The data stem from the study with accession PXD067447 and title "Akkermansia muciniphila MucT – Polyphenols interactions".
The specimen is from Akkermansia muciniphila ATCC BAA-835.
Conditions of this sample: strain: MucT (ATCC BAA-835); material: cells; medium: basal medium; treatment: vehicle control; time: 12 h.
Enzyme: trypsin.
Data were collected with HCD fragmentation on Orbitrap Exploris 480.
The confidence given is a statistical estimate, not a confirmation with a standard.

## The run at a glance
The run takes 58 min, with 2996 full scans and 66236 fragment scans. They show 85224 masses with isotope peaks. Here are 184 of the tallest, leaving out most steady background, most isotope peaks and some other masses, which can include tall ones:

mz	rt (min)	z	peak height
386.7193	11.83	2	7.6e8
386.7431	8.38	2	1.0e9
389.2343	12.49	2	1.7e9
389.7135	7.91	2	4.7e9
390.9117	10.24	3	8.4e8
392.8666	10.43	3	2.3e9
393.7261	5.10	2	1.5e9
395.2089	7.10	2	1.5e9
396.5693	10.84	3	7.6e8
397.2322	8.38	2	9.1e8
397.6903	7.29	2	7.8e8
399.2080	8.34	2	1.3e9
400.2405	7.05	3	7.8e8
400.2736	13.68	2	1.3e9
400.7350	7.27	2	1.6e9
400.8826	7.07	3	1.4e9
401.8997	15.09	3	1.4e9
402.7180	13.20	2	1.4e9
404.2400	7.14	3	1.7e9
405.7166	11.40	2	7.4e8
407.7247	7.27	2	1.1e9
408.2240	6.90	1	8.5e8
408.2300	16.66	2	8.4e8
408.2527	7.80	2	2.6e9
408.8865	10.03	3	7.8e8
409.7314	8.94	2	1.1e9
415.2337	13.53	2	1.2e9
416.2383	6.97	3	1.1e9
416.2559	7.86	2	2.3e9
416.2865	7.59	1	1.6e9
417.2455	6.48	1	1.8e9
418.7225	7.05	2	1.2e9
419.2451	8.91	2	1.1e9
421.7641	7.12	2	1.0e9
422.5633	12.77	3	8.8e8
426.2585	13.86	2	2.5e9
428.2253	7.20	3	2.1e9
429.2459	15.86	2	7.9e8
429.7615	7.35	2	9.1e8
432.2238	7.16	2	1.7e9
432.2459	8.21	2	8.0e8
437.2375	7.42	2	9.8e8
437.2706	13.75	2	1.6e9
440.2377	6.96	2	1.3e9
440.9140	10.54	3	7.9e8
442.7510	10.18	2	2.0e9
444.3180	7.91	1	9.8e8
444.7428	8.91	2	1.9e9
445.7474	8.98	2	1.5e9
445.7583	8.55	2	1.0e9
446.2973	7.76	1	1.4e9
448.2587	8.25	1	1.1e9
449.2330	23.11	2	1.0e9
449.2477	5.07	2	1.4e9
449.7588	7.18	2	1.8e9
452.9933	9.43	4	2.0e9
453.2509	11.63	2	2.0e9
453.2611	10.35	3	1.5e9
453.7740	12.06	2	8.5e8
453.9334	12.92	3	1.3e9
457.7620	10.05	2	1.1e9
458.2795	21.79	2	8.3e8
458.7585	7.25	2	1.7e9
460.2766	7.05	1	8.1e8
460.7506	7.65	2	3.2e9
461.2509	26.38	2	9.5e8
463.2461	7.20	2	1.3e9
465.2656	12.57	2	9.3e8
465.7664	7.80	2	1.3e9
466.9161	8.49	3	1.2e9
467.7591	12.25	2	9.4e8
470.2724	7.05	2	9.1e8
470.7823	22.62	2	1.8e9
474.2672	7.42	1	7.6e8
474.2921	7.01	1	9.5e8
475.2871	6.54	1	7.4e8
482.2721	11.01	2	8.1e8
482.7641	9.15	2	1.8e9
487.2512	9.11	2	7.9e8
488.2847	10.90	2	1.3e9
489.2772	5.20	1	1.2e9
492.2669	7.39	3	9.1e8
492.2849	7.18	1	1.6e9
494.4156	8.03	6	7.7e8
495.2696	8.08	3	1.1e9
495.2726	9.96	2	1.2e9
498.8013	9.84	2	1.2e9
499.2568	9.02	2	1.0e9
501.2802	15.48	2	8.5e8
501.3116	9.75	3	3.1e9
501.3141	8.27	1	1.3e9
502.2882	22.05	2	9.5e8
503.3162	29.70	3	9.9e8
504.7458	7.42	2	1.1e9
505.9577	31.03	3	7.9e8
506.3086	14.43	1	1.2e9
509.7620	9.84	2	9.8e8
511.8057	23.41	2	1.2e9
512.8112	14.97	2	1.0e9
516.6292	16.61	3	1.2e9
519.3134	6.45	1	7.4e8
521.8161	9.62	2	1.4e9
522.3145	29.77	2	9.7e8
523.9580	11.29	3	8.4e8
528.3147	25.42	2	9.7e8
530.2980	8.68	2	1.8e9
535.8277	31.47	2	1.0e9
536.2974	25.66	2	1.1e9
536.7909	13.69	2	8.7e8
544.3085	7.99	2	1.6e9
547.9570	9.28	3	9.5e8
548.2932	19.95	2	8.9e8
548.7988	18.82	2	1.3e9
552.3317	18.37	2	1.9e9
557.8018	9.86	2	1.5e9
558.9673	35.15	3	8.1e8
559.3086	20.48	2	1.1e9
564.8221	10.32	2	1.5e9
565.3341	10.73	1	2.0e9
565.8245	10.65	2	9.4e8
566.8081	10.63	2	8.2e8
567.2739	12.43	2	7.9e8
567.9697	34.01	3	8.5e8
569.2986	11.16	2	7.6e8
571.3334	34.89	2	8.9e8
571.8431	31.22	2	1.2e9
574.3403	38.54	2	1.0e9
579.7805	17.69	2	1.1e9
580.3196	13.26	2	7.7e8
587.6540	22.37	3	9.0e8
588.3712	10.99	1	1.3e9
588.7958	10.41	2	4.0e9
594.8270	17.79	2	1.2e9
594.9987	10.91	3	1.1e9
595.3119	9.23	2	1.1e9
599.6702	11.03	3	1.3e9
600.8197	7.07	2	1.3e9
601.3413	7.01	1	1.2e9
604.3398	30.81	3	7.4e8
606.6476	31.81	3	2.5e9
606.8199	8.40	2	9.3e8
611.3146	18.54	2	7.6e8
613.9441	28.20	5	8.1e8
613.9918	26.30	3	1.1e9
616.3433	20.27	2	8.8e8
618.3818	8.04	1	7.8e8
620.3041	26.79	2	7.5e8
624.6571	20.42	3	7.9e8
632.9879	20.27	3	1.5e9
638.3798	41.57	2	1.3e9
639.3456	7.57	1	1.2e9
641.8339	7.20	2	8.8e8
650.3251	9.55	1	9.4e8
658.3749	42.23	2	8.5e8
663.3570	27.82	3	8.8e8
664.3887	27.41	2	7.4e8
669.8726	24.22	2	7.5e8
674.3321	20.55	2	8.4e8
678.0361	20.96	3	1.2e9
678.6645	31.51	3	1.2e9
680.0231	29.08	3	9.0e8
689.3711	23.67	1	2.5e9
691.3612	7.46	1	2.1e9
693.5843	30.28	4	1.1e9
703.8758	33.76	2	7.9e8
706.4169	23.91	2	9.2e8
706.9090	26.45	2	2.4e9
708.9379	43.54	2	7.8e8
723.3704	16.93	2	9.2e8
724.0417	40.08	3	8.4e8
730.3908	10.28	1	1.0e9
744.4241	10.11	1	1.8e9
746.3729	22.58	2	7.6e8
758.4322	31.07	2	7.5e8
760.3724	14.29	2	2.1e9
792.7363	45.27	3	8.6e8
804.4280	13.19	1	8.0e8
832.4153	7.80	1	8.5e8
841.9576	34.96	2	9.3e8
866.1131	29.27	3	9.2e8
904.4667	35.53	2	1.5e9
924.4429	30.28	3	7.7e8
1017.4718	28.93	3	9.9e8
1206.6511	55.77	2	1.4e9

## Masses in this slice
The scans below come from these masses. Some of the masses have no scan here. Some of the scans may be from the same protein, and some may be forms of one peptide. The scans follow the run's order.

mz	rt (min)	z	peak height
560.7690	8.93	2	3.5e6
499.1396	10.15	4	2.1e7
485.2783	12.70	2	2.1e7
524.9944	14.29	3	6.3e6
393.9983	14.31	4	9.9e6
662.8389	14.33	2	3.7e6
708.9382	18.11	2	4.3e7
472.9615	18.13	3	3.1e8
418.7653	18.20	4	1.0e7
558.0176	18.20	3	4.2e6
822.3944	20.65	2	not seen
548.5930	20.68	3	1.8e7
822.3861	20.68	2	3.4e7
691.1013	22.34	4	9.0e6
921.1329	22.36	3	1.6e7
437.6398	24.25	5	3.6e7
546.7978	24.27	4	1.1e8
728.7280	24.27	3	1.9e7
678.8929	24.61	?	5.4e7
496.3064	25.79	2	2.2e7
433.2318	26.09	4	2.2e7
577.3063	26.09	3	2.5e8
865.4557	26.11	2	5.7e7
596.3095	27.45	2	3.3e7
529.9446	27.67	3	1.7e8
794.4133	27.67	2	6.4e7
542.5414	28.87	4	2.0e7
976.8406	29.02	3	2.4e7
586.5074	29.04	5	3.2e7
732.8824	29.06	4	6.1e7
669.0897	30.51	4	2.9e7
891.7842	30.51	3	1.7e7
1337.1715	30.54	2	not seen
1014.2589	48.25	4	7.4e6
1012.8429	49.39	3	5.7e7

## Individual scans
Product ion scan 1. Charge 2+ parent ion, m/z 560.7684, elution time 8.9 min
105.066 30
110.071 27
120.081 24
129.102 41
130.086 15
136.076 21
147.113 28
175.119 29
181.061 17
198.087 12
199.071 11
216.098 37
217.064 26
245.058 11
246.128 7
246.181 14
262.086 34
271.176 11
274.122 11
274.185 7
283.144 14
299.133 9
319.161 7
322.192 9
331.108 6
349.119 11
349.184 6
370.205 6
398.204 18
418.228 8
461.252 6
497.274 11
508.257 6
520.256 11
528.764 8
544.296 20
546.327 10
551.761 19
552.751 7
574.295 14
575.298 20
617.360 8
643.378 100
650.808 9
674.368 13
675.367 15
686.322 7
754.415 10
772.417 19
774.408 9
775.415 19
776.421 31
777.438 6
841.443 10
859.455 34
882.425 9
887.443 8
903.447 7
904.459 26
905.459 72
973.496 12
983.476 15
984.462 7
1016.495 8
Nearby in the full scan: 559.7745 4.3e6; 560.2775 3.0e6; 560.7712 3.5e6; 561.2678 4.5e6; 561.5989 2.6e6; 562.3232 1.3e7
Proposed peptide: M[+15.9949]NSEPSNVVK (very high)
Protein: Tryptophanase (Amuc_1995, B2UP35)
Ions assigned: 129.102 -> y1-H2O, 130.086 -> y1-NH3, 147.113 -> y1, 198.087 -> b2-CH4SO, 245.058 -> b2-NH3, 246.181 -> y2, 262.086 -> b2, 299.133 -> internal PSN, 322.192 -> y6++, 331.108 -> b3-H2O, 349.119 -> b3, 398.204 -> internal PSNV, 497.274 -> internal PSNVV, 546.327 -> y5, 551.761 -> parent-H2O++, 643.378 -> y6, 754.415 -> y7-H2O, 772.417 -> y7, 841.443 -> y8-H2O, 859.455 -> y8, 973.496 -> y9

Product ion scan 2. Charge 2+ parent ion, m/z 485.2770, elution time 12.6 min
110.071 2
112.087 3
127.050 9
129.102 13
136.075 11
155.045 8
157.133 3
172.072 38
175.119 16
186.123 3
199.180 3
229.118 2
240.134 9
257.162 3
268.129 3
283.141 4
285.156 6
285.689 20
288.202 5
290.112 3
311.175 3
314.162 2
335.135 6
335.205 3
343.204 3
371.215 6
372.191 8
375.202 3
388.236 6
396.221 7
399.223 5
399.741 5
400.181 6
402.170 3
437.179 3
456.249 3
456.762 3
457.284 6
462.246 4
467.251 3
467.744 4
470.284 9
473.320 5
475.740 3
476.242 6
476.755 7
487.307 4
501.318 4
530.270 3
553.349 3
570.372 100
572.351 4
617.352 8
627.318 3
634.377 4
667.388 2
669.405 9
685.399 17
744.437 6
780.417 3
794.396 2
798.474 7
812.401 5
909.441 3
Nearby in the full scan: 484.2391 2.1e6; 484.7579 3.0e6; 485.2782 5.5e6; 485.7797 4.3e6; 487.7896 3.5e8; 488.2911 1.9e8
Proposed peptide: GNLDPGKLR (very high)
Protein: Tryptophanase (Amuc_1995, B2UP35)
Ions assigned: 112.087 -> imm. R-NH3, 155.045 -> b2-NH3, 172.072 -> b2, 175.119 -> y1, 186.123 -> internal GK, 229.118 -> internal LD, 257.162 -> a3, 268.129 -> b3-NH3, 285.156 -> b3, 285.689 -> y5++, 288.202 -> y2, 343.204 -> y6++, 399.741 -> y7++, 400.181 -> b4, 456.762 -> y8++, 473.320 -> y4, 553.349 -> y5-NH3, 570.372 -> y5, 667.388 -> y6-H2O, 685.399 -> y6
Probable second peptide in the scan: GNYFVGRR, charge 2, m/z 484.76; its peaks: 335.135 -> b3, 487.307 -> y4, 634.377 -> y5, 794.396 -> b7

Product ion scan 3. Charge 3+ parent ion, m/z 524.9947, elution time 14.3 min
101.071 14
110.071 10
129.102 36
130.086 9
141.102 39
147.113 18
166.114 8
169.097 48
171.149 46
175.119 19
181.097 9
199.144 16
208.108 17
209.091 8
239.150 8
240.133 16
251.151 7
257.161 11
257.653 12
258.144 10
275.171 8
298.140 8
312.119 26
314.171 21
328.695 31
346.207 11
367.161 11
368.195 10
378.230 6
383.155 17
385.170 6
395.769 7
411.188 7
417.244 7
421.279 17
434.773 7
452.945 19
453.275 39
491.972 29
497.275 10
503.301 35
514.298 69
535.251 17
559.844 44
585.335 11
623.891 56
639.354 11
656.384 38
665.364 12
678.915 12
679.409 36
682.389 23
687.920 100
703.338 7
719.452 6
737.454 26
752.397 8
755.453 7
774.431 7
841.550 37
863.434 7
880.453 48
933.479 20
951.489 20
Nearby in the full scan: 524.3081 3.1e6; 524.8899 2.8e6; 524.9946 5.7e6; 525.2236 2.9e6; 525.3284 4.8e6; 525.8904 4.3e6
Proposed peptide: VVQKLHLVPVERR (very high)
Protein: Tryptophanase (Amuc_1995, B2UP35)
Ions assigned: 101.071 -> imm. Q, 110.071 -> imm. H, 166.114 -> y2++, 171.149 -> a2, 175.119 -> y1, 199.144 -> b2, 328.695 -> y5++, 378.230 -> y6++, 434.773 -> y7++, 491.972 -> y12+++, 503.301 -> y8++, 559.844 -> y9++, 623.891 -> y10++, 639.354 -> y5-NH3, 656.384 -> y5, 678.915 -> y11-H2O++, 679.409 -> y11-NH3++, 687.920 -> y11++, 737.454 -> y12++, 755.453 -> y6

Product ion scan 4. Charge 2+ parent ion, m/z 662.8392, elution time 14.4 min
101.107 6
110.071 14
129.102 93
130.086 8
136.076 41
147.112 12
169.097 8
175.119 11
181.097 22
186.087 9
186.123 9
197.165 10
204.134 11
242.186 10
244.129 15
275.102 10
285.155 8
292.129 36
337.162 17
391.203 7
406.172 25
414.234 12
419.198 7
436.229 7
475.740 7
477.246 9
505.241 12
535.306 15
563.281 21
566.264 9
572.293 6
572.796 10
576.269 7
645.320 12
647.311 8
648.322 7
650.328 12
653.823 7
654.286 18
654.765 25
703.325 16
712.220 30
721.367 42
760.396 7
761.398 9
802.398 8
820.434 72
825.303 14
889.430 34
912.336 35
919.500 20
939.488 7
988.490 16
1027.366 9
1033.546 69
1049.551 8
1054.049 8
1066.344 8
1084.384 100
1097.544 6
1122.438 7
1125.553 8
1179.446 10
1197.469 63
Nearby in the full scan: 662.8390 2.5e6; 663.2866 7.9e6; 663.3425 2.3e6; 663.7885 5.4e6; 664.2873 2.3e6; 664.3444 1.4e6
Proposed peptide: YQNVVADTKMR (very high)
Protein: Flotillin-like protein FloA (floA, B2UQ16)
Ions assigned: 101.107 -> imm. K, 136.076 -> imm. Y, 175.119 -> y1, 275.102 -> b2-NH3, 292.129 -> b2, 406.172 -> b3, 477.246 -> a4, 505.241 -> b4, 535.306 -> y4, 572.796 -> y10-NH3++, 650.328 -> y5, 721.367 -> y6, 820.434 -> y7, 919.500 -> y8, 1033.546 -> y9

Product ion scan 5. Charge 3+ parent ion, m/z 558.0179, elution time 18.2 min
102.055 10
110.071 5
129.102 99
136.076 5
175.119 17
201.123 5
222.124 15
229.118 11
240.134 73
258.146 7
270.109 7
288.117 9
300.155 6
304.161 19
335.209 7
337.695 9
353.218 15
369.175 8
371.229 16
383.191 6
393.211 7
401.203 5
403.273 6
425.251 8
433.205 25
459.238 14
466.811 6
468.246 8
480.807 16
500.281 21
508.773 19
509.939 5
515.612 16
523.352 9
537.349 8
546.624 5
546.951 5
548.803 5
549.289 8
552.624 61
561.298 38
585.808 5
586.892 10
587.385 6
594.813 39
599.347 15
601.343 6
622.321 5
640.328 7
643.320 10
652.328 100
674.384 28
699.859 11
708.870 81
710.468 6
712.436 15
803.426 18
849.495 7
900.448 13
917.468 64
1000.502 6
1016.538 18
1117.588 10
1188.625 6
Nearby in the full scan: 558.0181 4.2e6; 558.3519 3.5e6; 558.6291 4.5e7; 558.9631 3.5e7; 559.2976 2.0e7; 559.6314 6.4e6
Proposed peptide: VRVVQKLHLVPVER (high)
Protein: Tryptophanase (Amuc_1995, B2UP35)
Ions assigned: 102.055 -> imm. E, 110.071 -> imm. H, 175.119 -> y1, 304.161 -> y2, 403.273 -> b7-H2O++, 425.251 -> y7++, 480.807 -> b8++, 500.281 -> y4, 537.349 -> b9++, 586.892 -> b10++, 599.347 -> y5, 710.468 -> b6, 712.436 -> y6, 849.495 -> y7
Probable second peptide in the scan: EKIDATVNELKEER, charge 3, m/z 558.63; its peaks: 258.146 -> b2, 371.229 -> b3, 433.205 -> y3, 561.298 -> y4, 674.384 -> y5, 803.426 -> y6, 917.468 -> y7, 1016.538 -> y8, 1117.588 -> y9, 1188.625 -> y10

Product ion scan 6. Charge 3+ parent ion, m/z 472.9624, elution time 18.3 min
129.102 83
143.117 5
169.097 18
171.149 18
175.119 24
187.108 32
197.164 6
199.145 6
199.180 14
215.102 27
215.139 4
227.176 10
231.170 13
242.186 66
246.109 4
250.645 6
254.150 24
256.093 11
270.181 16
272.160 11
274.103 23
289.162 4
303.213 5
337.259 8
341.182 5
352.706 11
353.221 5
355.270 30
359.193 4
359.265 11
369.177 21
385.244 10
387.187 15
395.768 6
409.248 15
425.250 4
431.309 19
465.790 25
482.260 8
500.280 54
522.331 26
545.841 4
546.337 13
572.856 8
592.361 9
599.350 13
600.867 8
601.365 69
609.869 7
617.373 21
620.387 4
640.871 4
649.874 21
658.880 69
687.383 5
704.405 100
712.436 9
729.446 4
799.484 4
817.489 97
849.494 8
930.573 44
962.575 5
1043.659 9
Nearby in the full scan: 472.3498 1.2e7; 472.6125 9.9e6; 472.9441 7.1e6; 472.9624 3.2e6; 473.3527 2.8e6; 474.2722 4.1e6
Relative to scan 3, this peptide measures about 156.10 Da lighter. The peaks in common include that scan's b2 and y1. Moved by the same mass, divided by the ion's charge: that scan's y5 to 500.280 (y4 here), y5++ to 250.645 (y4++ here), y6 to 599.350 (y5 here), y8++ to 425.250 (y7++ here), y10++ to 545.841 (y9++ here).
Proposed peptide: VVQKLHLVPVER (very high)
Protein: Tryptophanase (Amuc_1995, B2UP35)
Ions assigned: 171.149 -> a2, 175.119 -> y1, 199.145 -> b2, 250.645 -> y4++, 353.221 -> b6++, 425.250 -> y7++, 500.280 -> y4, 545.841 -> y9++, 599.350 -> y5, 600.867 -> y10-H2O++, 609.869 -> y10++, 712.436 -> y6, 849.494 -> y7, 962.575 -> y8
Probable second peptide in the scan: VDGTLLLSADKKR, charge 3, m/z 472.61; its peaks: 215.102 -> b2, 303.213 -> y2, 431.309 -> y3, 546.337 -> y4, 617.373 -> y5, 704.405 -> y6, 817.489 -> y7, 930.573 -> y8, 1043.659 -> y9

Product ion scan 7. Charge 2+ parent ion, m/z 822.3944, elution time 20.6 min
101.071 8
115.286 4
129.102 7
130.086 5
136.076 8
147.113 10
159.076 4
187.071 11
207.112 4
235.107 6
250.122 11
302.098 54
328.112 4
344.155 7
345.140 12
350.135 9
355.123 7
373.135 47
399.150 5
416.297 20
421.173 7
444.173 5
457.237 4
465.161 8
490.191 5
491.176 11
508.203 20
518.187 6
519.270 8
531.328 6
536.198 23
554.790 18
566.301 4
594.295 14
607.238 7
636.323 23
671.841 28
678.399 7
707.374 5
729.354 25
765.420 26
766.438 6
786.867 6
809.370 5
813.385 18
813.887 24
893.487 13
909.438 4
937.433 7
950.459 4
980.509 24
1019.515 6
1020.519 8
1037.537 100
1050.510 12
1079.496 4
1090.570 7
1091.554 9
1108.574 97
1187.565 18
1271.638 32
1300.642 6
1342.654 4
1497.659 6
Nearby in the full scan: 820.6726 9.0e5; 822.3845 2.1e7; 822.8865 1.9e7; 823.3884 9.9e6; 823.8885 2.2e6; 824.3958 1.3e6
Proposed peptide: ADDAYAGSQSFDRLK (high)
Protein: Tryptophanase (Amuc_1995, B2UP35)
Ions assigned: 101.071 -> imm. Q, 129.102 -> y1-H2O, 130.086 -> y1-NH3, 136.076 -> imm. Y, 147.113 -> y1, 159.076 -> a2, 187.071 -> b2, 207.112 -> internal AY-CO, 235.107 -> internal AY, 302.098 -> b3, 345.140 -> a4, 350.135 -> internal DAY, 355.123 -> b4-H2O, 373.135 -> b4, 416.297 -> y3, 421.173 -> internal DAYA, 465.161 -> internal DDAY, 508.203 -> a5, 518.187 -> b5-H2O, 519.270 -> y9++, 531.328 -> y4, 536.198 -> b5, 554.790 -> y10++, 607.238 -> b6, 636.323 -> y11++, 671.841 -> y12++, 678.399 -> y5, 729.354 -> y13++, 765.420 -> y6, 786.867 -> y14++, 813.385 -> parent-H2O++, 813.887 -> parent-H2O++ 13C, 893.487 -> y7, 980.509 -> y8, 1020.519 -> y9-NH3, 1037.537 -> y9, 1090.570 -> y10-H2O, 1091.554 -> y10-NH3, 1108.574 -> y10, 1271.638 -> y11, 1497.659 -> b14
Probable second peptide in the scan: NTQLHLQDETTICK, charge 2, m/z 822.40; its peaks: 250.122 -> y2, 344.155 -> b3, 457.237 -> b4, 594.295 -> b5, 809.370 -> y7, 937.433 -> y8, 1050.510 -> y9, 1187.565 -> y10

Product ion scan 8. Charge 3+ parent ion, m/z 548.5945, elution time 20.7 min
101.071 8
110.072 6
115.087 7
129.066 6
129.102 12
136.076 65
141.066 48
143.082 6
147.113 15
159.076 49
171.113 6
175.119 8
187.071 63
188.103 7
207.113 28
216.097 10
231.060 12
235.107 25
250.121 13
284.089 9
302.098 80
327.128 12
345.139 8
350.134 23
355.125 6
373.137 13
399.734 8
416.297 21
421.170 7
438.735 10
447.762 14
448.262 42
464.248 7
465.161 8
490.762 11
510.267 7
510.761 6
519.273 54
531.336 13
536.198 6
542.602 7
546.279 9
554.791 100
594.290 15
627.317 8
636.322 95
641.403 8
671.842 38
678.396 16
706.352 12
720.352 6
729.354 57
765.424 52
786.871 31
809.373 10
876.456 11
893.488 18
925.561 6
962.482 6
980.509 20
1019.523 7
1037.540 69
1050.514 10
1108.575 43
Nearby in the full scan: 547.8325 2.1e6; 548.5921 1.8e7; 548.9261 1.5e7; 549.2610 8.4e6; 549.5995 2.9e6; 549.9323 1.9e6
The same neutral mass as scan 7, in a different charge state and at about the same time. The peaks in common include scan 7's y9, y9++, y10, y10++, y11++, y12++, y13++ and y14++.
Proposed peptide: ADDAYAGSQSFDRLK (very high)
Protein: Tryptophanase (Amuc_1995, B2UP35)
Ions assigned: 101.071 -> imm. Q, 129.066 -> internal AG, 129.102 -> y1-H2O, 136.076 -> imm. Y, 147.113 -> y1, 159.076 -> a2, 187.071 -> b2, 188.103 -> internal SQ-CO, 207.113 -> internal AY-CO, 216.097 -> internal SQ, 231.060 -> internal DD, 235.107 -> internal AY, 284.089 -> b3-H2O, 302.098 -> b3, 345.139 -> a4, 350.134 -> internal DAY, 355.125 -> b4-H2O, 373.137 -> b4, 416.297 -> y3, 421.170 -> internal DAYA, 438.735 -> y7-NH3++, 465.161 -> internal DDAY, 490.762 -> y8++, 510.267 -> y9-H2O++, 510.761 -> y9-NH3++, 519.273 -> y9++, 536.198 -> b5, 546.279 -> y10-NH3++, 554.791 -> y10++, 627.317 -> y11-H2O++, 636.322 -> y11++, 671.842 -> y12++, 678.396 -> y5, 720.352 -> y13-H2O++, 729.354 -> y13++, 765.424 -> y6, 786.871 -> y14++, 876.456 -> y7-NH3, 893.488 -> y7, 980.509 -> y8, 1019.523 -> y9-H2O, 1037.540 -> y9, 1108.575 -> y10

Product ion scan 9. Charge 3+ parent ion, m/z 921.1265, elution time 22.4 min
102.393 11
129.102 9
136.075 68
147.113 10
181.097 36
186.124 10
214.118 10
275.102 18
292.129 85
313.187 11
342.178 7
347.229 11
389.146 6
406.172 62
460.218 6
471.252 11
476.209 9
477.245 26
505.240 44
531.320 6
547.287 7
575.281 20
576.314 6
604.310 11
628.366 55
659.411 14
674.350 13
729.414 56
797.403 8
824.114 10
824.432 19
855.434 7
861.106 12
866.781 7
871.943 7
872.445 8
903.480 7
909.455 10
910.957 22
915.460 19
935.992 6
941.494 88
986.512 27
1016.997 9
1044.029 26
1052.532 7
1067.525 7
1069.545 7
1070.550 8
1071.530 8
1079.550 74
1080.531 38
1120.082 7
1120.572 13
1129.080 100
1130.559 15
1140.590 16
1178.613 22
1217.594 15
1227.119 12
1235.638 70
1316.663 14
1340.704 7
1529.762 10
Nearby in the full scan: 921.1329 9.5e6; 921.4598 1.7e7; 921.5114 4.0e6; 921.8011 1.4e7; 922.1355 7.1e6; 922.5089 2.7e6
Compared with scan 4, the neutral mass is about 1436.69 Da heavier. Recurring here: scan 4's b2, b3 and b4.
Proposed peptide: YQNVVADTKMRDSIAQPDTPPSSIK (high)
Protein: Flotillin-like protein FloA (floA, B2UQ16)
Ions assigned: 129.102 -> y1-H2O, 136.075 -> imm. Y, 147.113 -> y1, 186.124 -> internal NV-CO, 214.118 -> internal NV, 275.102 -> b2-NH3, 292.129 -> b2, 313.187 -> internal NVV, 342.178 -> internal QNV, 347.229 -> y3, 389.146 -> b3-NH3, 406.172 -> b3, 471.252 -> y9++, 477.245 -> a4, 505.240 -> b4, 531.320 -> y5, 576.314 -> a5, 604.310 -> b5, 628.366 -> y6, 729.414 -> y7, 866.781 -> y24+++, 871.943 -> y16++, 872.445 -> y16++ 13C, 910.957 -> b16++, 915.460 -> parent-NH3+++, 935.992 -> y17++, 941.494 -> y9, 986.512 -> y18++, 1016.997 -> b18++, 1044.029 -> y19++, 1052.532 -> y10-NH3, 1067.525 -> b19++, 1069.545 -> y10, 1070.550 -> y20-H2O++, 1079.550 -> y20++, 1120.082 -> y21-H2O++, 1120.572 -> y21-NH3++, 1129.080 -> y21++, 1140.590 -> y11, 1178.613 -> y22++, 1227.119 -> y23-NH3++, 1235.638 -> y23++, 1340.704 -> y13

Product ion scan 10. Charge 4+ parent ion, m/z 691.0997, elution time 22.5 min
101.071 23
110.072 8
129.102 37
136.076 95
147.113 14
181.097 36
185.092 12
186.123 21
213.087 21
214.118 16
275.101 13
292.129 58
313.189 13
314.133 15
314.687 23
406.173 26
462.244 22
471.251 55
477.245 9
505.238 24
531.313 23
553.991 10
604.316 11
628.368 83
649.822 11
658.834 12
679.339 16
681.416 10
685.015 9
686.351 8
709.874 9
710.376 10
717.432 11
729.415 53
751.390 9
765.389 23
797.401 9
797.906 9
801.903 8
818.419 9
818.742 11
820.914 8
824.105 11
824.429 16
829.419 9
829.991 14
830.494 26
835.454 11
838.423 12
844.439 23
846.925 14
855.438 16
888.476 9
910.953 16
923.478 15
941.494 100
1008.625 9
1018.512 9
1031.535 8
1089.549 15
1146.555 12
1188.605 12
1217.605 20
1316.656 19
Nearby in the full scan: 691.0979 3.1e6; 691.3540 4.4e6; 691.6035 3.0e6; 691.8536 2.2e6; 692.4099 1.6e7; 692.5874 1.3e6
Same neutral mass as scan 9, in a different charge state and at about the same time. Shared peaks include scan 9's b4, b16++, y1, y5, y6, y7, y9 and y9++.
Proposed peptide: YQNVVADTKMRDSIAQPDTPPSSIK (high)
Protein: Flotillin-like protein FloA (floA, B2UQ16)
Ions assigned: 101.071 -> imm. Q, 129.102 -> y1-H2O, 136.076 -> imm. Y, 147.113 -> y1, 185.092 -> internal PS, 186.123 -> internal NV-CO, 213.087 -> internal PD, 214.118 -> internal NV, 275.101 -> b2-NH3, 292.129 -> b2, 313.189 -> internal NVV, 314.133 -> internal PDT, 314.687 -> y6++, 406.173 -> b3, 462.244 -> y9-H2O++, 471.251 -> y9++, 477.245 -> a4, 505.238 -> b4, 531.313 -> y5, 628.368 -> y6, 729.415 -> y7, 797.906 -> y15-NH3++, 844.439 -> y8, 846.925 -> b15++, 910.953 -> b16++, 923.478 -> y9-H2O, 941.494 -> y9

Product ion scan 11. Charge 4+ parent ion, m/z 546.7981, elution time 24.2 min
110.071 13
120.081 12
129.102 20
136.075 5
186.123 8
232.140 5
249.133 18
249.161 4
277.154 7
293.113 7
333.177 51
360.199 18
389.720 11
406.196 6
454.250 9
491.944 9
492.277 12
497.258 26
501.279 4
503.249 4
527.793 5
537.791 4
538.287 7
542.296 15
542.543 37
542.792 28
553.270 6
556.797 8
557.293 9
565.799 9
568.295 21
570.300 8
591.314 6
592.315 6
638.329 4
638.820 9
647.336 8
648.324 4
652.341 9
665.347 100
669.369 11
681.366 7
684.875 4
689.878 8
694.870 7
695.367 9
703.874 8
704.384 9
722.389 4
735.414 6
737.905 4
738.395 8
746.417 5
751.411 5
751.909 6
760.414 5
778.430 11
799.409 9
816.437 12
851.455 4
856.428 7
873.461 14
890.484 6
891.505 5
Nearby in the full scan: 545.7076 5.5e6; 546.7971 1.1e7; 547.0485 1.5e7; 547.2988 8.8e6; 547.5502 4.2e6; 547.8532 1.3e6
Proposed peptide: QAVRDVFGKEYLLPAHQGR (very high)
Protein: Tryptophanase (Amuc_1995, B2UP35)
Ions assigned: 110.071 -> imm. H, 120.081 -> imm. F, 136.075 -> imm. Y, 186.123 -> internal GK, 232.140 -> y2, 249.133 -> y4++, 249.161 -> internal YL-CO, 277.154 -> internal YL, 293.113 -> internal EY, 333.177 -> y6++, 360.199 -> y3, 389.720 -> y7++, 406.196 -> internal EYL, 492.277 -> b9-H2O++, 497.258 -> y4, 501.279 -> b9++, 527.793 -> y9++, 542.296 -> parent-H2O++++, 542.543 -> parent-NH3++++, 542.792 -> parent-NH3++++ 13C, 553.270 -> b5-NH3, 556.797 -> b10-H2O++, 557.293 -> b10-NH3++, 565.799 -> b10++, 568.295 -> y5, 570.300 -> b5, 592.315 -> y10++, 638.329 -> b11-H2O++, 638.820 -> b11-NH3++, 647.336 -> b11++, 648.324 -> y6-NH3, 652.341 -> b6-NH3, 665.347 -> y6, 669.369 -> b6, 684.875 -> y12++, 694.870 -> b12-H2O++, 695.367 -> b12-NH3++, 703.874 -> b12++, 751.411 -> b13-H2O++, 751.909 -> b13-NH3++, 760.414 -> b13++, 778.430 -> y7, 799.409 -> b7-NH3, 816.437 -> b7, 856.428 -> b8-NH3, 873.461 -> b8

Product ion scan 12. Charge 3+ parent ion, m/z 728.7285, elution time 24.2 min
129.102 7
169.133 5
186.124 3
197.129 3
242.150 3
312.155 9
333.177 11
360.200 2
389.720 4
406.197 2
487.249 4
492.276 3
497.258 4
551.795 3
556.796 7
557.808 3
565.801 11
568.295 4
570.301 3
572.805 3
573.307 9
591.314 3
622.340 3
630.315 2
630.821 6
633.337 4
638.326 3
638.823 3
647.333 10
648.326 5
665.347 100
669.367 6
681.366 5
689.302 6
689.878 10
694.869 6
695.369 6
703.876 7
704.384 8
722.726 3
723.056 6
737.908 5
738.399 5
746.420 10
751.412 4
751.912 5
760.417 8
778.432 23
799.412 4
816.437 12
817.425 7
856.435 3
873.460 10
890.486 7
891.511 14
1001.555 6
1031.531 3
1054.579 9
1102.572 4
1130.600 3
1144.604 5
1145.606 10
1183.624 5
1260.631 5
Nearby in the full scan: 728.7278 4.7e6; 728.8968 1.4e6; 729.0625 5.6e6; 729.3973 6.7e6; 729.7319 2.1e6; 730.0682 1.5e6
Same neutral mass as scan 11, at another charge and at about the same time. Recurring here: scan 11's b13++, y3, y4, y5, y6, y6++, y7 and y7++.
Proposed peptide: QAVRDVFGKEYLLPAHQGR (very high)
Protein: Tryptophanase (Amuc_1995, B2UP35)
Ions assigned: 186.124 -> internal GK, 333.177 -> y6++, 360.200 -> y3, 389.720 -> y7++, 406.197 -> internal EYL, 492.276 -> b9-H2O++, 497.258 -> y4, 556.796 -> b10-H2O++, 565.801 -> b10++, 568.295 -> y5, 570.301 -> b5, 638.326 -> b11-H2O++, 638.823 -> b11-NH3++, 647.333 -> b11++, 648.326 -> y6-NH3, 665.347 -> y6, 669.367 -> b6, 694.869 -> b12-H2O++, 695.369 -> b12-NH3++, 703.876 -> b12++, 722.726 -> parent-H2O+++, 723.056 -> parent-NH3+++, 751.412 -> b13-H2O++, 751.912 -> b13-NH3++, 760.417 -> b13++, 778.432 -> y7, 799.412 -> b7-NH3, 816.437 -> b7, 856.435 -> b8-NH3, 873.460 -> b8, 891.511 -> y8, 1001.555 -> b9, 1054.579 -> y9, 1130.600 -> b10, 1183.624 -> y10

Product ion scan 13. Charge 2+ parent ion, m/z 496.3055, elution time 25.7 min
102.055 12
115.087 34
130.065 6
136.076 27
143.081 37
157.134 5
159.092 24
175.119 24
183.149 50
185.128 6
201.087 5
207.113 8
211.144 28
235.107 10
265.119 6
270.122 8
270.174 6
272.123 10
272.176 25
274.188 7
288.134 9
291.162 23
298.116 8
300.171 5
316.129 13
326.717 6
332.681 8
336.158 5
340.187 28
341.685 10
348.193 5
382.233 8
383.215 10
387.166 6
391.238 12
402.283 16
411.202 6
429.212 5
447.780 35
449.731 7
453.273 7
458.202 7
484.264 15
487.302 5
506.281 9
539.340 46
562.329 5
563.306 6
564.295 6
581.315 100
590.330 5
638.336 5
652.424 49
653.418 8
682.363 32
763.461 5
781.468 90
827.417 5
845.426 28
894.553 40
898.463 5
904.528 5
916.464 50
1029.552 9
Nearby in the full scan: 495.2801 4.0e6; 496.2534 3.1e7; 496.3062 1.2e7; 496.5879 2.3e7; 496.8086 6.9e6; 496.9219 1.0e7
Proposed peptide: PLELHKVR (very high)
Protein: Tryptophanase (Amuc_1995, B2UP35)
Ions assigned: 102.055 -> imm. E, 175.119 -> y1, 183.149 -> a2, 211.144 -> b2, 270.174 -> y4++, 274.188 -> y2, 326.717 -> y5++, 340.187 -> b3, 382.233 -> y6-H2O++, 391.238 -> y6++, 402.283 -> y3, 447.780 -> y7++, 453.273 -> b4, 487.302 -> parent-H2O++, 539.340 -> y4, 590.330 -> b5, 652.424 -> y5, 763.461 -> y6-H2O, 781.468 -> y6, 894.553 -> y7

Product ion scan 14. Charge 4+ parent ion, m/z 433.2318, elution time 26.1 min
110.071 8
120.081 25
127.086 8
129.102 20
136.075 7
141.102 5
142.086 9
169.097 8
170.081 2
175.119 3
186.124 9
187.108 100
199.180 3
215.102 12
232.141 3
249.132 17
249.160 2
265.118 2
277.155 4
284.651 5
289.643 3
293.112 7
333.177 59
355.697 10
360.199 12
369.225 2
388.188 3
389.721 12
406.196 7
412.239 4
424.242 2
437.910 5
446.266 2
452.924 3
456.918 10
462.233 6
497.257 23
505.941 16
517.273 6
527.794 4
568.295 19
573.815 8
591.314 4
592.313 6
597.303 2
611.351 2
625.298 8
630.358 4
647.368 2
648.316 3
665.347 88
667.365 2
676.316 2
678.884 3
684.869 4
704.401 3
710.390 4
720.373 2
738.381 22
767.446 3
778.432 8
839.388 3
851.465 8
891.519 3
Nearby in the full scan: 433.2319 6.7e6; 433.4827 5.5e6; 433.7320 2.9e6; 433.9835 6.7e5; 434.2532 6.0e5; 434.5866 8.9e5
Relative to scan 11, the neutral mass is about 454.27 Da lighter. Shared peaks include scan 11's y5, y6, y6++, y7, y7++, y9++, y10++ and y12++. Moved by the same mass: scan 11's b6 to 215.102 (b2 here).
Proposed peptide: DVFGKEYLLPAHQGR (very high)
Protein: Tryptophanase (Amuc_1995, B2UP35)
Ions assigned: 110.071 -> imm. H, 120.081 -> imm. F, 136.075 -> imm. Y, 141.102 -> internal PA-CO, 169.097 -> internal PA, 175.119 -> y1, 186.124 -> internal GK, 187.108 -> a2, 215.102 -> b2, 232.141 -> y2, 249.132 -> y4++, 249.160 -> internal YL-CO, 265.118 -> internal EY-CO, 277.155 -> internal YL, 284.651 -> y5++, 293.112 -> internal EY, 333.177 -> y6++, 360.199 -> y3, 388.188 -> internal EYL-H2O, 389.721 -> y7++, 406.196 -> internal EYL, 437.910 -> y11+++, 446.266 -> y8++, 456.918 -> y12+++, 462.233 -> internal FGKE, 497.257 -> y4, 505.941 -> y13+++, 527.794 -> y9++, 568.295 -> y5, 592.313 -> y10++, 648.316 -> y6-NH3, 665.347 -> y6, 684.869 -> y12++, 778.432 -> y7, 839.388 -> b7, 891.519 -> y8

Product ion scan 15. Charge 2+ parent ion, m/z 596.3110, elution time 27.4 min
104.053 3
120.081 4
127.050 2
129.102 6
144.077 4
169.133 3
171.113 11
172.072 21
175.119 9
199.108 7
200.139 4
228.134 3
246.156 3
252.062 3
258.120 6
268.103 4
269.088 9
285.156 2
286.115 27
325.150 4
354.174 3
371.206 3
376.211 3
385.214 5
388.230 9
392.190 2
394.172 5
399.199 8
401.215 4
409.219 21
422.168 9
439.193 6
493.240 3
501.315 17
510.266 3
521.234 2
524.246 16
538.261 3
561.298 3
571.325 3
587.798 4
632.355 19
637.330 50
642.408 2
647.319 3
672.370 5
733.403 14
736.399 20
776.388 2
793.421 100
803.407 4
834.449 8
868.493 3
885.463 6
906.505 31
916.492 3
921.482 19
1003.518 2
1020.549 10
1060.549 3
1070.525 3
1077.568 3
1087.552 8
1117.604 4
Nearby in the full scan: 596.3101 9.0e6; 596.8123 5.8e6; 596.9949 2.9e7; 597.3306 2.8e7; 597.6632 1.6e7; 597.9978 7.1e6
Proposed peptide: NGNLGVLDYAR (very high)
Protein: Flotillin-like protein FloA (floA, B2UQ16)
Ions assigned: 144.077 -> a2, 171.113 -> internal LG, 172.072 -> b2, 175.119 -> y1, 200.139 -> internal NL-CO, 228.134 -> internal NL, 246.156 -> y2, 258.120 -> a3, 268.103 -> b3-H2O, 269.088 -> b3-NH3, 285.156 -> internal GNL, 286.115 -> b3, 371.206 -> a4, 392.190 -> y3-NH3, 399.199 -> b4, 409.219 -> y3, 439.193 -> b5-NH3, 524.246 -> y4, 538.261 -> b6-NH3, 587.798 -> parent-NH3++, 637.330 -> y5, 736.399 -> y6, 776.388 -> y7-NH3, 793.421 -> y7, 906.505 -> y8, 1003.518 -> y9-NH3, 1020.549 -> y9, 1060.549 -> y10-NH3, 1077.568 -> y10
Probable second peptide in the scan: TPPKFTPVSTTMLVNR, charge 3, m/z 597.00; its peaks: 199.108 -> b2, 388.230 -> y3, 501.315 -> y4, 571.325 -> b5, 632.355 -> y5, 672.370 -> b6, 733.403 -> y6, 834.449 -> y7, 868.493 -> b8, 921.482 -> y8, 1117.604 -> y10

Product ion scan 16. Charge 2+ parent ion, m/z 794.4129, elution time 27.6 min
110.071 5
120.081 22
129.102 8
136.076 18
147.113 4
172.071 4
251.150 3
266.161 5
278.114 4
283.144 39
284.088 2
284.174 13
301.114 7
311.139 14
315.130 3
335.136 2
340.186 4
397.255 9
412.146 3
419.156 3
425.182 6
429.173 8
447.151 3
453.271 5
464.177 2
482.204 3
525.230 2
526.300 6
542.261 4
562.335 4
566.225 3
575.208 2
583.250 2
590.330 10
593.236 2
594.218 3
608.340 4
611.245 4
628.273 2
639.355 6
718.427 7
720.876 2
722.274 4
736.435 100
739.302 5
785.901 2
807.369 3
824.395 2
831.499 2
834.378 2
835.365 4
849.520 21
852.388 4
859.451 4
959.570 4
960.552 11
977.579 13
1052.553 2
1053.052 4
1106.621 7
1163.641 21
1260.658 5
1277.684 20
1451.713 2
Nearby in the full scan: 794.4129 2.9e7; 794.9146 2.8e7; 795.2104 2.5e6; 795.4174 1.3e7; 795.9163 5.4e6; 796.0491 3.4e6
Proposed peptide: FYNGEQIPLELHK (very high)
Protein: Tryptophanase (Amuc_1995, B2UP35)
Ions assigned: 110.071 -> imm. H, 120.081 -> imm. F, 129.102 -> y1-H2O, 136.076 -> imm. Y, 147.113 -> y1, 172.071 -> internal NG, 251.150 -> internal LH, 266.161 -> y2-H2O, 278.114 -> internal YN, 283.144 -> a2, 284.174 -> y2, 301.114 -> internal NGE, 311.139 -> b2, 315.130 -> internal GEQ, 335.136 -> internal YNG, 340.186 -> internal PLE, 397.255 -> y3, 425.182 -> b3, 429.173 -> internal NGEQ, 453.271 -> internal IPLE, 464.177 -> internal YNGE, 482.204 -> b4, 526.300 -> y4, 583.250 -> a5, 590.330 -> internal PLELH, 593.236 -> b5-H2O, 594.218 -> b5-NH3, 611.245 -> b5, 718.427 -> y6-H2O, 720.876 -> y12++, 722.274 -> b6-NH3, 736.435 -> y6, 739.302 -> b6, 785.901 -> parent-NH3++, 824.395 -> a7, 834.378 -> b7-H2O, 835.365 -> b7-NH3, 849.520 -> y7, 852.388 -> b7, 959.570 -> y8-H2O, 960.552 -> y8-NH3, 977.579 -> y8, 1106.621 -> y9, 1163.641 -> y10, 1260.658 -> y11-NH3, 1277.684 -> y11

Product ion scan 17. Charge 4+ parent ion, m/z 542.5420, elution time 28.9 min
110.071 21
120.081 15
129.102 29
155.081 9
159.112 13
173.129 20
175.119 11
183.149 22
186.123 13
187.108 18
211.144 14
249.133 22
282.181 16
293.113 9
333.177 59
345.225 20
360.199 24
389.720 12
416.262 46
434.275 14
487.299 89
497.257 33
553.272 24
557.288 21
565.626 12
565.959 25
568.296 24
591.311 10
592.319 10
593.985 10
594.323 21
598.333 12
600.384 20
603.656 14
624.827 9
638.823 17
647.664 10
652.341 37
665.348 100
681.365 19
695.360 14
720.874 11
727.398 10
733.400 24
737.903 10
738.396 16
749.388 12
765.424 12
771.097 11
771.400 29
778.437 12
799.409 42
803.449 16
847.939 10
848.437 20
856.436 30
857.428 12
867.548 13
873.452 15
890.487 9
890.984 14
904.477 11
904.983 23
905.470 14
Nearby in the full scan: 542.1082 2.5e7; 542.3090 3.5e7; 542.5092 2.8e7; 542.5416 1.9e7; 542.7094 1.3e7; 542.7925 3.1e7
Against scan 11, the neutral mass is about 17.02 Da lighter. Shared peaks include scan 11's y4, y4++, y5, y6, y6++, y7, y7++ and y10++. Shifted by that mass, divided by the ion's charge: scan 11's b5 to 553.272, b6 to 652.341, b7 to 799.409, b8 to 856.436, b10++ to 557.288.
Proposed peptide: [-17.0265]-QAVRDVFGKEYLLPAHQGR (very high)
Protein: Tryptophanase (Amuc_1995, B2UP35)
Ions assigned: 110.071 -> imm. H, 120.081 -> imm. F, 155.081 -> a2, 175.119 -> y1, 183.149 -> internal LP-CO, 186.123 -> internal GK, 211.144 -> internal LP, 249.133 -> y4++, 282.181 -> internal LPA, 293.113 -> internal EY, 333.177 -> y6++, 360.199 -> y3, 389.720 -> y7++, 497.257 -> y4, 553.272 -> b5, 557.288 -> b10++, 568.296 -> y5, 592.319 -> y10++, 638.823 -> b11++, 652.341 -> b6, 665.348 -> y6, 695.360 -> b12++, 778.437 -> y7, 799.409 -> b7, 856.436 -> b8, 904.477 -> b16++, 904.983 -> b16++ 13C
Probable second peptide in the scan: VSLPLSEDHSVLRPAHTPGLIAAAVR, charge 5, m/z 542.11; its peaks: 187.108 -> b2, 345.225 -> y3, 416.262 -> y4, 487.299 -> y5, 600.384 -> y6

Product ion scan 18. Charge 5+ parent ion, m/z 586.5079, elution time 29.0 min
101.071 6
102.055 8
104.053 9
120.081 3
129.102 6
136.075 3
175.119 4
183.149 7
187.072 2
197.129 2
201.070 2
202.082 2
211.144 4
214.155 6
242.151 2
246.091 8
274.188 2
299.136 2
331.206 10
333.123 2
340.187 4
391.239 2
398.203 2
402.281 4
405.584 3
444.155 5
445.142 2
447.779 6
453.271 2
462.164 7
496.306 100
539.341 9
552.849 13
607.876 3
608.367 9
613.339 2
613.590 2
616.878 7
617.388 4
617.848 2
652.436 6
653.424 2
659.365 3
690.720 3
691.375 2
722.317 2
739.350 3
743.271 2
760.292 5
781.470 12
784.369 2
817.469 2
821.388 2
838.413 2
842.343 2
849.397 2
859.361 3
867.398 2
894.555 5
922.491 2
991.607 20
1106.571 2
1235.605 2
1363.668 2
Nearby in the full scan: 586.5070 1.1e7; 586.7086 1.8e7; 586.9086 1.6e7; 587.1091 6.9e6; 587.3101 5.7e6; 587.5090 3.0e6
Relative to scan 13, this peptide measures about 1936.91 Da heavier. The peaks in common include scan 13's y1, y2, y3, y4, y6, y6++, y7 and y7++.
Proposed peptide: MNSEPSNVVKFYNGEQIPLELHKVR (very high)
Protein: Tryptophanase (Amuc_1995, B2UP35)
Ions assigned: 101.071 -> imm. Q, 102.055 -> imm. E, 104.053 -> imm. M, 120.081 -> imm. F, 136.075 -> imm. Y, 175.119 -> y1, 183.149 -> internal IP-CO, 187.072 -> internal GE, 202.082 -> internal NS, 211.144 -> internal IP, 214.155 -> internal QI-CO, 242.151 -> internal QI, 246.091 -> b2, 274.188 -> y2, 299.136 -> internal PSN, 331.206 -> y8+++, 333.123 -> b3, 340.187 -> internal PLE, 391.239 -> y6++, 398.203 -> internal PSNV, 402.281 -> y3, 444.155 -> b4-H2O, 445.142 -> b4-NH3, 447.779 -> y7++, 453.271 -> internal IPLE, 462.164 -> b4, 496.306 -> y8++, 539.341 -> y4, 552.849 -> y9++, 607.876 -> y10-H2O++, 608.367 -> y10-NH3++, 616.878 -> y10++, 690.720 -> y17+++, 743.271 -> b7-NH3, 760.292 -> b7, 781.470 -> y6, 784.369 -> b14++, 842.343 -> b8-NH3, 859.361 -> b8, 894.555 -> y7, 991.607 -> y8

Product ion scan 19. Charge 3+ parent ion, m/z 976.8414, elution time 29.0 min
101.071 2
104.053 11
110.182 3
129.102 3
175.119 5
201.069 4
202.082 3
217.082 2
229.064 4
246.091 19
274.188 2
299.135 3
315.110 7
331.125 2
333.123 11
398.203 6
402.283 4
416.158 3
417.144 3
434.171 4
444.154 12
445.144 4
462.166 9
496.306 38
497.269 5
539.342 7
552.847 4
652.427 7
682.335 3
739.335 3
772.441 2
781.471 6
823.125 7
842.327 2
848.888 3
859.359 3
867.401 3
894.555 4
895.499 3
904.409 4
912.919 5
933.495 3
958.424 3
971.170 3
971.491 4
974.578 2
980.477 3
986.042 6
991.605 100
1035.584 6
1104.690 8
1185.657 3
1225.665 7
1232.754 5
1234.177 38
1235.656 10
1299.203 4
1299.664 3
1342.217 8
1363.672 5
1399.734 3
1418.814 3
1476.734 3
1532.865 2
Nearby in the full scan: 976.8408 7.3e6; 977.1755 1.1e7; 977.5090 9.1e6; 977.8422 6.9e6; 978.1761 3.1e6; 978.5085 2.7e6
Same neutral mass as scan 18, at another charge and at about the same time. Shared peaks include scan 18's y2, y3, y4, y6, y7, y8, y8++ and y9++.
Proposed peptide: MNSEPSNVVKFYNGEQIPLELHKVR (very high)
Protein: Tryptophanase (Amuc_1995, B2UP35)
Ions assigned: 101.071 -> imm. Q, 104.053 -> imm. M, 175.119 -> y1, 202.082 -> internal NS, 217.082 -> internal SE, 229.064 -> b2-NH3, 246.091 -> b2, 274.188 -> y2, 299.135 -> internal PSN, 315.110 -> b3-H2O, 331.125 -> internal NSE, 333.123 -> b3, 398.203 -> internal PSNV, 402.283 -> y3, 434.171 -> a4, 444.154 -> b4-H2O, 445.144 -> b4-NH3, 462.166 -> b4, 496.306 -> y8++, 497.269 -> internal PSNVV, 539.342 -> y4, 552.847 -> y9++, 652.427 -> y5, 781.471 -> y6, 848.888 -> b15++, 859.359 -> b8, 894.555 -> y7, 904.409 -> b16-NH3++, 912.919 -> b16++, 958.424 -> b9, 971.170 -> parent-NH3+++, 974.578 -> y8-NH3, 986.042 -> y16++, 991.605 -> y8, 1035.584 -> y17++, 1104.690 -> y9, 1185.657 -> y20++, 1225.665 -> y21-NH3++, 1232.754 -> y10, 1234.177 -> y21++, 1342.217 -> y23++, 1418.814 -> y12, 1532.865 -> y13

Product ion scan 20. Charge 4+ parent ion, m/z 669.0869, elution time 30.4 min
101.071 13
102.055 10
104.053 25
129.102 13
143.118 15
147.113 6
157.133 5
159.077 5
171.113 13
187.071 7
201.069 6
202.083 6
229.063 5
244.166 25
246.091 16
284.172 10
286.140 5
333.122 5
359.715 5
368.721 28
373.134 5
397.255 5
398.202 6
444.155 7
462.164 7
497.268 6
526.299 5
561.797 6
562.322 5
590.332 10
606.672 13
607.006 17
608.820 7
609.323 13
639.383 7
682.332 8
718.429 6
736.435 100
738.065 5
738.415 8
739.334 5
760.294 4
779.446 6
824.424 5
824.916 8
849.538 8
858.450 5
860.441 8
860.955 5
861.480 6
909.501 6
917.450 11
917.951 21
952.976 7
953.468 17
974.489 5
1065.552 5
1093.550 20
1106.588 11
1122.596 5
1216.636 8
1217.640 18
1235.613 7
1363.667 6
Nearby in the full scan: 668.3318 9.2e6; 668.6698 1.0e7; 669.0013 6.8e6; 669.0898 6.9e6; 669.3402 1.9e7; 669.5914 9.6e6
Against scan 19, the neutral mass is about 255.18 Da lighter. Shared peaks include that scan's b2, b3 and b4. Shifted by that mass, divided by the ion's charge: that scan's y6 to 526.299 (y4 here), y7 to 639.383 (y5 here), y8 to 736.435 (y6 here), y8++ to 368.721 (y6++ here), y16++ to 858.450 (y14++ here).
Proposed peptide: MNSEPSNVVKFYNGEQIPLELHK (very high)
Protein: Tryptophanase (Amuc_1995, B2UP35)
Ions assigned: 101.071 -> imm. Q, 102.055 -> imm. E, 104.053 -> imm. M, 129.102 -> y1-H2O, 147.113 -> y1, 229.063 -> b2-NH3, 246.091 -> b2, 284.172 -> y2, 333.122 -> b3, 359.715 -> y6-H2O++, 368.721 -> y6++, 397.255 -> y3, 398.202 -> internal PSNV, 444.155 -> b4-H2O, 462.164 -> b4, 497.268 -> internal PSNVV, 526.299 -> y4, 590.332 -> internal PLELH, 639.383 -> y5, 718.429 -> y6-H2O, 736.435 -> y6, 738.065 -> y19+++, 760.294 -> b7, 858.450 -> y14++, 1106.588 -> y19++

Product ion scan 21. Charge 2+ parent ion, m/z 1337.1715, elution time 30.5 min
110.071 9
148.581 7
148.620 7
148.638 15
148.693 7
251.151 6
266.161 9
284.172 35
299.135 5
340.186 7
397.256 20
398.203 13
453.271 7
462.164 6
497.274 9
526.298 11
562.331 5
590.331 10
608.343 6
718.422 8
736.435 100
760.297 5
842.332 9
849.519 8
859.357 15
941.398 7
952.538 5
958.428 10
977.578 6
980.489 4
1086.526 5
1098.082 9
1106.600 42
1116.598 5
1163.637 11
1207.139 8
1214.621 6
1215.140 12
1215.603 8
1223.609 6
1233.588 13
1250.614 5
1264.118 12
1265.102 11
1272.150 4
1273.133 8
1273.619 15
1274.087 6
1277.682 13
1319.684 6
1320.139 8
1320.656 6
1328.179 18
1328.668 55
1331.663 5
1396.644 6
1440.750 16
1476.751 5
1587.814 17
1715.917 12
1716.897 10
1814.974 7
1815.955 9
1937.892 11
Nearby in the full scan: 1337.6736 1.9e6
The same neutral mass as scan 20, at another charge and at about the same time. Recurring here: scan 20's b4, b7, y2, y3, y4 and y6.
Proposed peptide: MNSEPSNVVKFYNGEQIPLELHK (very high)
Protein: Tryptophanase (Amuc_1995, B2UP35)
Ions assigned: 110.071 -> imm. H, 251.151 -> internal LH, 266.161 -> y2-H2O, 284.172 -> y2, 299.135 -> internal PSN, 340.186 -> internal PLE, 397.256 -> y3, 398.203 -> internal PSNV, 453.271 -> internal IPLE, 462.164 -> b4, 497.274 -> internal PSNVV, 526.298 -> y4, 590.331 -> internal PLELH, 718.422 -> y6-H2O, 736.435 -> y6, 760.297 -> b7, 842.332 -> b8-NH3, 849.519 -> y7, 859.357 -> b8, 941.398 -> b9-NH3, 958.428 -> b9, 977.578 -> y8, 1086.526 -> b10, 1098.082 -> y19-NH3++, 1163.637 -> y10, 1214.621 -> y21++, 1233.588 -> b11, 1264.118 -> b22++, 1277.682 -> y11, 1328.179 -> parent-H2O++, 1328.668 -> parent-NH3++, 1396.644 -> b12, 1440.750 -> y12, 1587.814 -> y13, 1715.917 -> y14, 1814.974 -> y15, 1937.892 -> b17

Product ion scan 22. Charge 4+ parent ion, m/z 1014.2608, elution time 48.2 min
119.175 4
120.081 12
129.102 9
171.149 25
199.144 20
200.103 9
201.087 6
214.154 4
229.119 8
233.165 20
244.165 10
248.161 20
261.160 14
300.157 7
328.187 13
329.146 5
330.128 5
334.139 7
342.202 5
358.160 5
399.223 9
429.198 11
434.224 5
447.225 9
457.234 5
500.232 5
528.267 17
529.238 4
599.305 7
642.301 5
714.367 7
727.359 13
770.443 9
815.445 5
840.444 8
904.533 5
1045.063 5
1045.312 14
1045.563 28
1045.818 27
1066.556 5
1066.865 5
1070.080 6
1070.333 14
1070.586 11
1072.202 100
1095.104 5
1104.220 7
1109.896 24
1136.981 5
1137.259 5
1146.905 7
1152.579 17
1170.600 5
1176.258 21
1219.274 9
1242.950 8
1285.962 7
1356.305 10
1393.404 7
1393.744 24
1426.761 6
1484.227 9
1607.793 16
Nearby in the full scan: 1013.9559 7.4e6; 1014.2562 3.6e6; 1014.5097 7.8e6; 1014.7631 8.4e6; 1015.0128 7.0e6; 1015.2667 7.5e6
Proposed peptide: VVEAEAQIPMAMAEAFRNGNLGVLDYARYQNVVADTK (high)
Protein: Flotillin-like protein FloA (floA, B2UQ16)
Ions assigned: 120.081 -> imm. F, 129.102 -> y1-H2O, 171.149 -> a2, 199.144 -> b2, 200.103 -> internal AQ, 201.087 -> internal EA, 229.119 -> internal VE, 248.161 -> y2, 300.157 -> internal VEA, 328.187 -> b3, 329.146 -> internal EAQ, 330.128 -> internal EAE, 399.223 -> b4, 429.198 -> internal VEAE, 434.224 -> y4, 528.267 -> b5, 599.305 -> b6, 714.367 -> y12++, 727.359 -> b7, 840.444 -> b8, 1072.202 -> y29+++, 1109.896 -> y30+++, 1152.579 -> y31+++, 1176.258 -> y32+++, 1219.274 -> y33+++, 1242.950 -> y34+++, 1285.962 -> y35+++, 1607.793 -> y29++

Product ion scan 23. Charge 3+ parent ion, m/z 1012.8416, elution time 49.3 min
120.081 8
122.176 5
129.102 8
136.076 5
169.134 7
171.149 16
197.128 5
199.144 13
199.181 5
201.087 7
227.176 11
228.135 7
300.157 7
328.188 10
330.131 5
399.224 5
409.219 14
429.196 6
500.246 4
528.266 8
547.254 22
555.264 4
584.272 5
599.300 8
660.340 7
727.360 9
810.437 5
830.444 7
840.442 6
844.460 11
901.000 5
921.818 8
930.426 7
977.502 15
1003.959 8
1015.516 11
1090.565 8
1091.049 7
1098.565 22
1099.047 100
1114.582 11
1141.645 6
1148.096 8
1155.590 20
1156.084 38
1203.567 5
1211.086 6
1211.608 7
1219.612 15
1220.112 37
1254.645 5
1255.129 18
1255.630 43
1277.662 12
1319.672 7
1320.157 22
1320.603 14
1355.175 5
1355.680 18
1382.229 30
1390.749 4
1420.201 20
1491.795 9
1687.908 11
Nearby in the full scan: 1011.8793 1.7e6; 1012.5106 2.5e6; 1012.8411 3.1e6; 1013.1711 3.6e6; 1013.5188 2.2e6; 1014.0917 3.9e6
Proposed peptide: VVEAEAQIPMAMAEAFRN[+0.9840]GNLGVLDYAR (very low); else VVEAEAQIPMAMAEAFRNGN[+0.9840]LGVLDYAR (very low)
Protein: Flotillin-like protein FloA (floA, B2UQ16), if the peptide is right
Ions assigned, assuming the first: 120.081 -> imm. F, 136.076 -> imm. Y, 171.149 -> a2, 199.144 -> b2, 300.157 -> internal VEA, 328.188 -> b3, 330.131 -> internal EAE, 399.224 -> b4, 409.219 -> y3, 429.196 -> internal VEAE, 528.266 -> b5, 599.300 -> b6, 727.360 -> b7, 840.442 -> b8, 1099.047 -> y20++, 1155.590 -> y21++, 1156.084 -> y21++ 13C, 1211.086 -> y22-NH3++, 1219.612 -> y22++, 1220.112 -> y22++ 13C, 1255.129 -> y23++, 1255.630 -> y23++ 13C, 1355.175 -> y25++

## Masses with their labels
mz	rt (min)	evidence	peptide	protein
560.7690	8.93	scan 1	M[+15.9949]NSEPSNVVK	Tryptophanase (B2UP35)
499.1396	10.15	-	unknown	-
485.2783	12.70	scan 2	GNLDPGKLR	Tryptophanase (B2UP35)
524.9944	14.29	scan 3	VVQKLHLVPVERR	Tryptophanase (B2UP35)
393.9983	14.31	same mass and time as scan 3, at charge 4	VVQKLHLVPVERR	Tryptophanase (B2UP35)
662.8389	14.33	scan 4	YQNVVADTKMR	floA
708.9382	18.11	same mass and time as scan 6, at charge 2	VVQKLHLVPVER	Tryptophanase (B2UP35)
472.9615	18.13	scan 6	VVQKLHLVPVER	Tryptophanase (B2UP35)
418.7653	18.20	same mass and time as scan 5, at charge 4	VRVVQKLHLVPVER	Tryptophanase (B2UP35)
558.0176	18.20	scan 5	VRVVQKLHLVPVER	Tryptophanase (B2UP35)
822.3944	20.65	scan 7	ADDAYAGSQSFDRLK	Tryptophanase (B2UP35)
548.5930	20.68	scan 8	ADDAYAGSQSFDRLK	Tryptophanase (B2UP35)
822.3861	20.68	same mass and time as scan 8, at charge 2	ADDAYAGSQSFDRLK	Tryptophanase (B2UP35)
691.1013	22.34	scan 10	YQNVVADTKMRDSIAQPDTPPSSIK	floA
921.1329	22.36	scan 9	YQNVVADTKMRDSIAQPDTPPSSIK	floA
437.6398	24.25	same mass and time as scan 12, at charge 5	QAVRDVFGKEYLLPAHQGR	Tryptophanase (B2UP35)
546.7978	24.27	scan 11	QAVRDVFGKEYLLPAHQGR	Tryptophanase (B2UP35)
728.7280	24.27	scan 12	QAVRDVFGKEYLLPAHQGR	Tryptophanase (B2UP35)
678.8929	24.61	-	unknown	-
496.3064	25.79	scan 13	PLELHKVR	Tryptophanase (B2UP35)
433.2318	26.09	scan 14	DVFGKEYLLPAHQGR	Tryptophanase (B2UP35)
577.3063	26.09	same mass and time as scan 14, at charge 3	DVFGKEYLLPAHQGR	Tryptophanase (B2UP35)
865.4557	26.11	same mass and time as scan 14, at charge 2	DVFGKEYLLPAHQGR	Tryptophanase (B2UP35)
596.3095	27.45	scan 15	NGNLGVLDYAR	floA
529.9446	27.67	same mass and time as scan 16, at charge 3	FYNGEQIPLELHK	Tryptophanase (B2UP35)
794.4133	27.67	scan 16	FYNGEQIPLELHK	Tryptophanase (B2UP35)
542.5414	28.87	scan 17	[-17.0265]-QAVRDVFGKEYLLPAHQGR	Tryptophanase (B2UP35)
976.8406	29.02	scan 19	MNSEPSNVVKFYNGEQIPLELHKVR	Tryptophanase (B2UP35)
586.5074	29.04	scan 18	MNSEPSNVVKFYNGEQIPLELHKVR	Tryptophanase (B2UP35)
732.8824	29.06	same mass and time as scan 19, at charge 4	MNSEPSNVVKFYNGEQIPLELHKVR	Tryptophanase (B2UP35)
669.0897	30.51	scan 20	MNSEPSNVVKFYNGEQIPLELHK	Tryptophanase (B2UP35)
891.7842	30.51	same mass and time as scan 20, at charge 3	MNSEPSNVVKFYNGEQIPLELHK	Tryptophanase (B2UP35)
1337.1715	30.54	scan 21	MNSEPSNVVKFYNGEQIPLELHK	Tryptophanase (B2UP35)
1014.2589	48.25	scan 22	VVEAEAQIPMAMAEAFRNGNLGVLDYARYQNVVADTK	floA
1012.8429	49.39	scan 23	VVEAEAQIPMAMAEAFRN[+0.9840]GNLGVLDYAR (only a guess)	floA, if the peptide is right

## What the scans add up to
- Scans 1, 2, 3, 5, 6, 7, 8, 11, 12, 13, 14, 16, 17, 18, 19, 20 and 21: 12 peptides of Tryptophanase (Amuc_1995, B2UP35). These scans cover residues 1-38, 81-114 and 170-178 of its 487 residues.
- Scans 4, 9, 10, 15 and 22: 4 peptides of Flotillin-like protein FloA (floA, B2UQ16). These scans cover residues 297-349 of its 349 residues. Scan 23 may belong here too.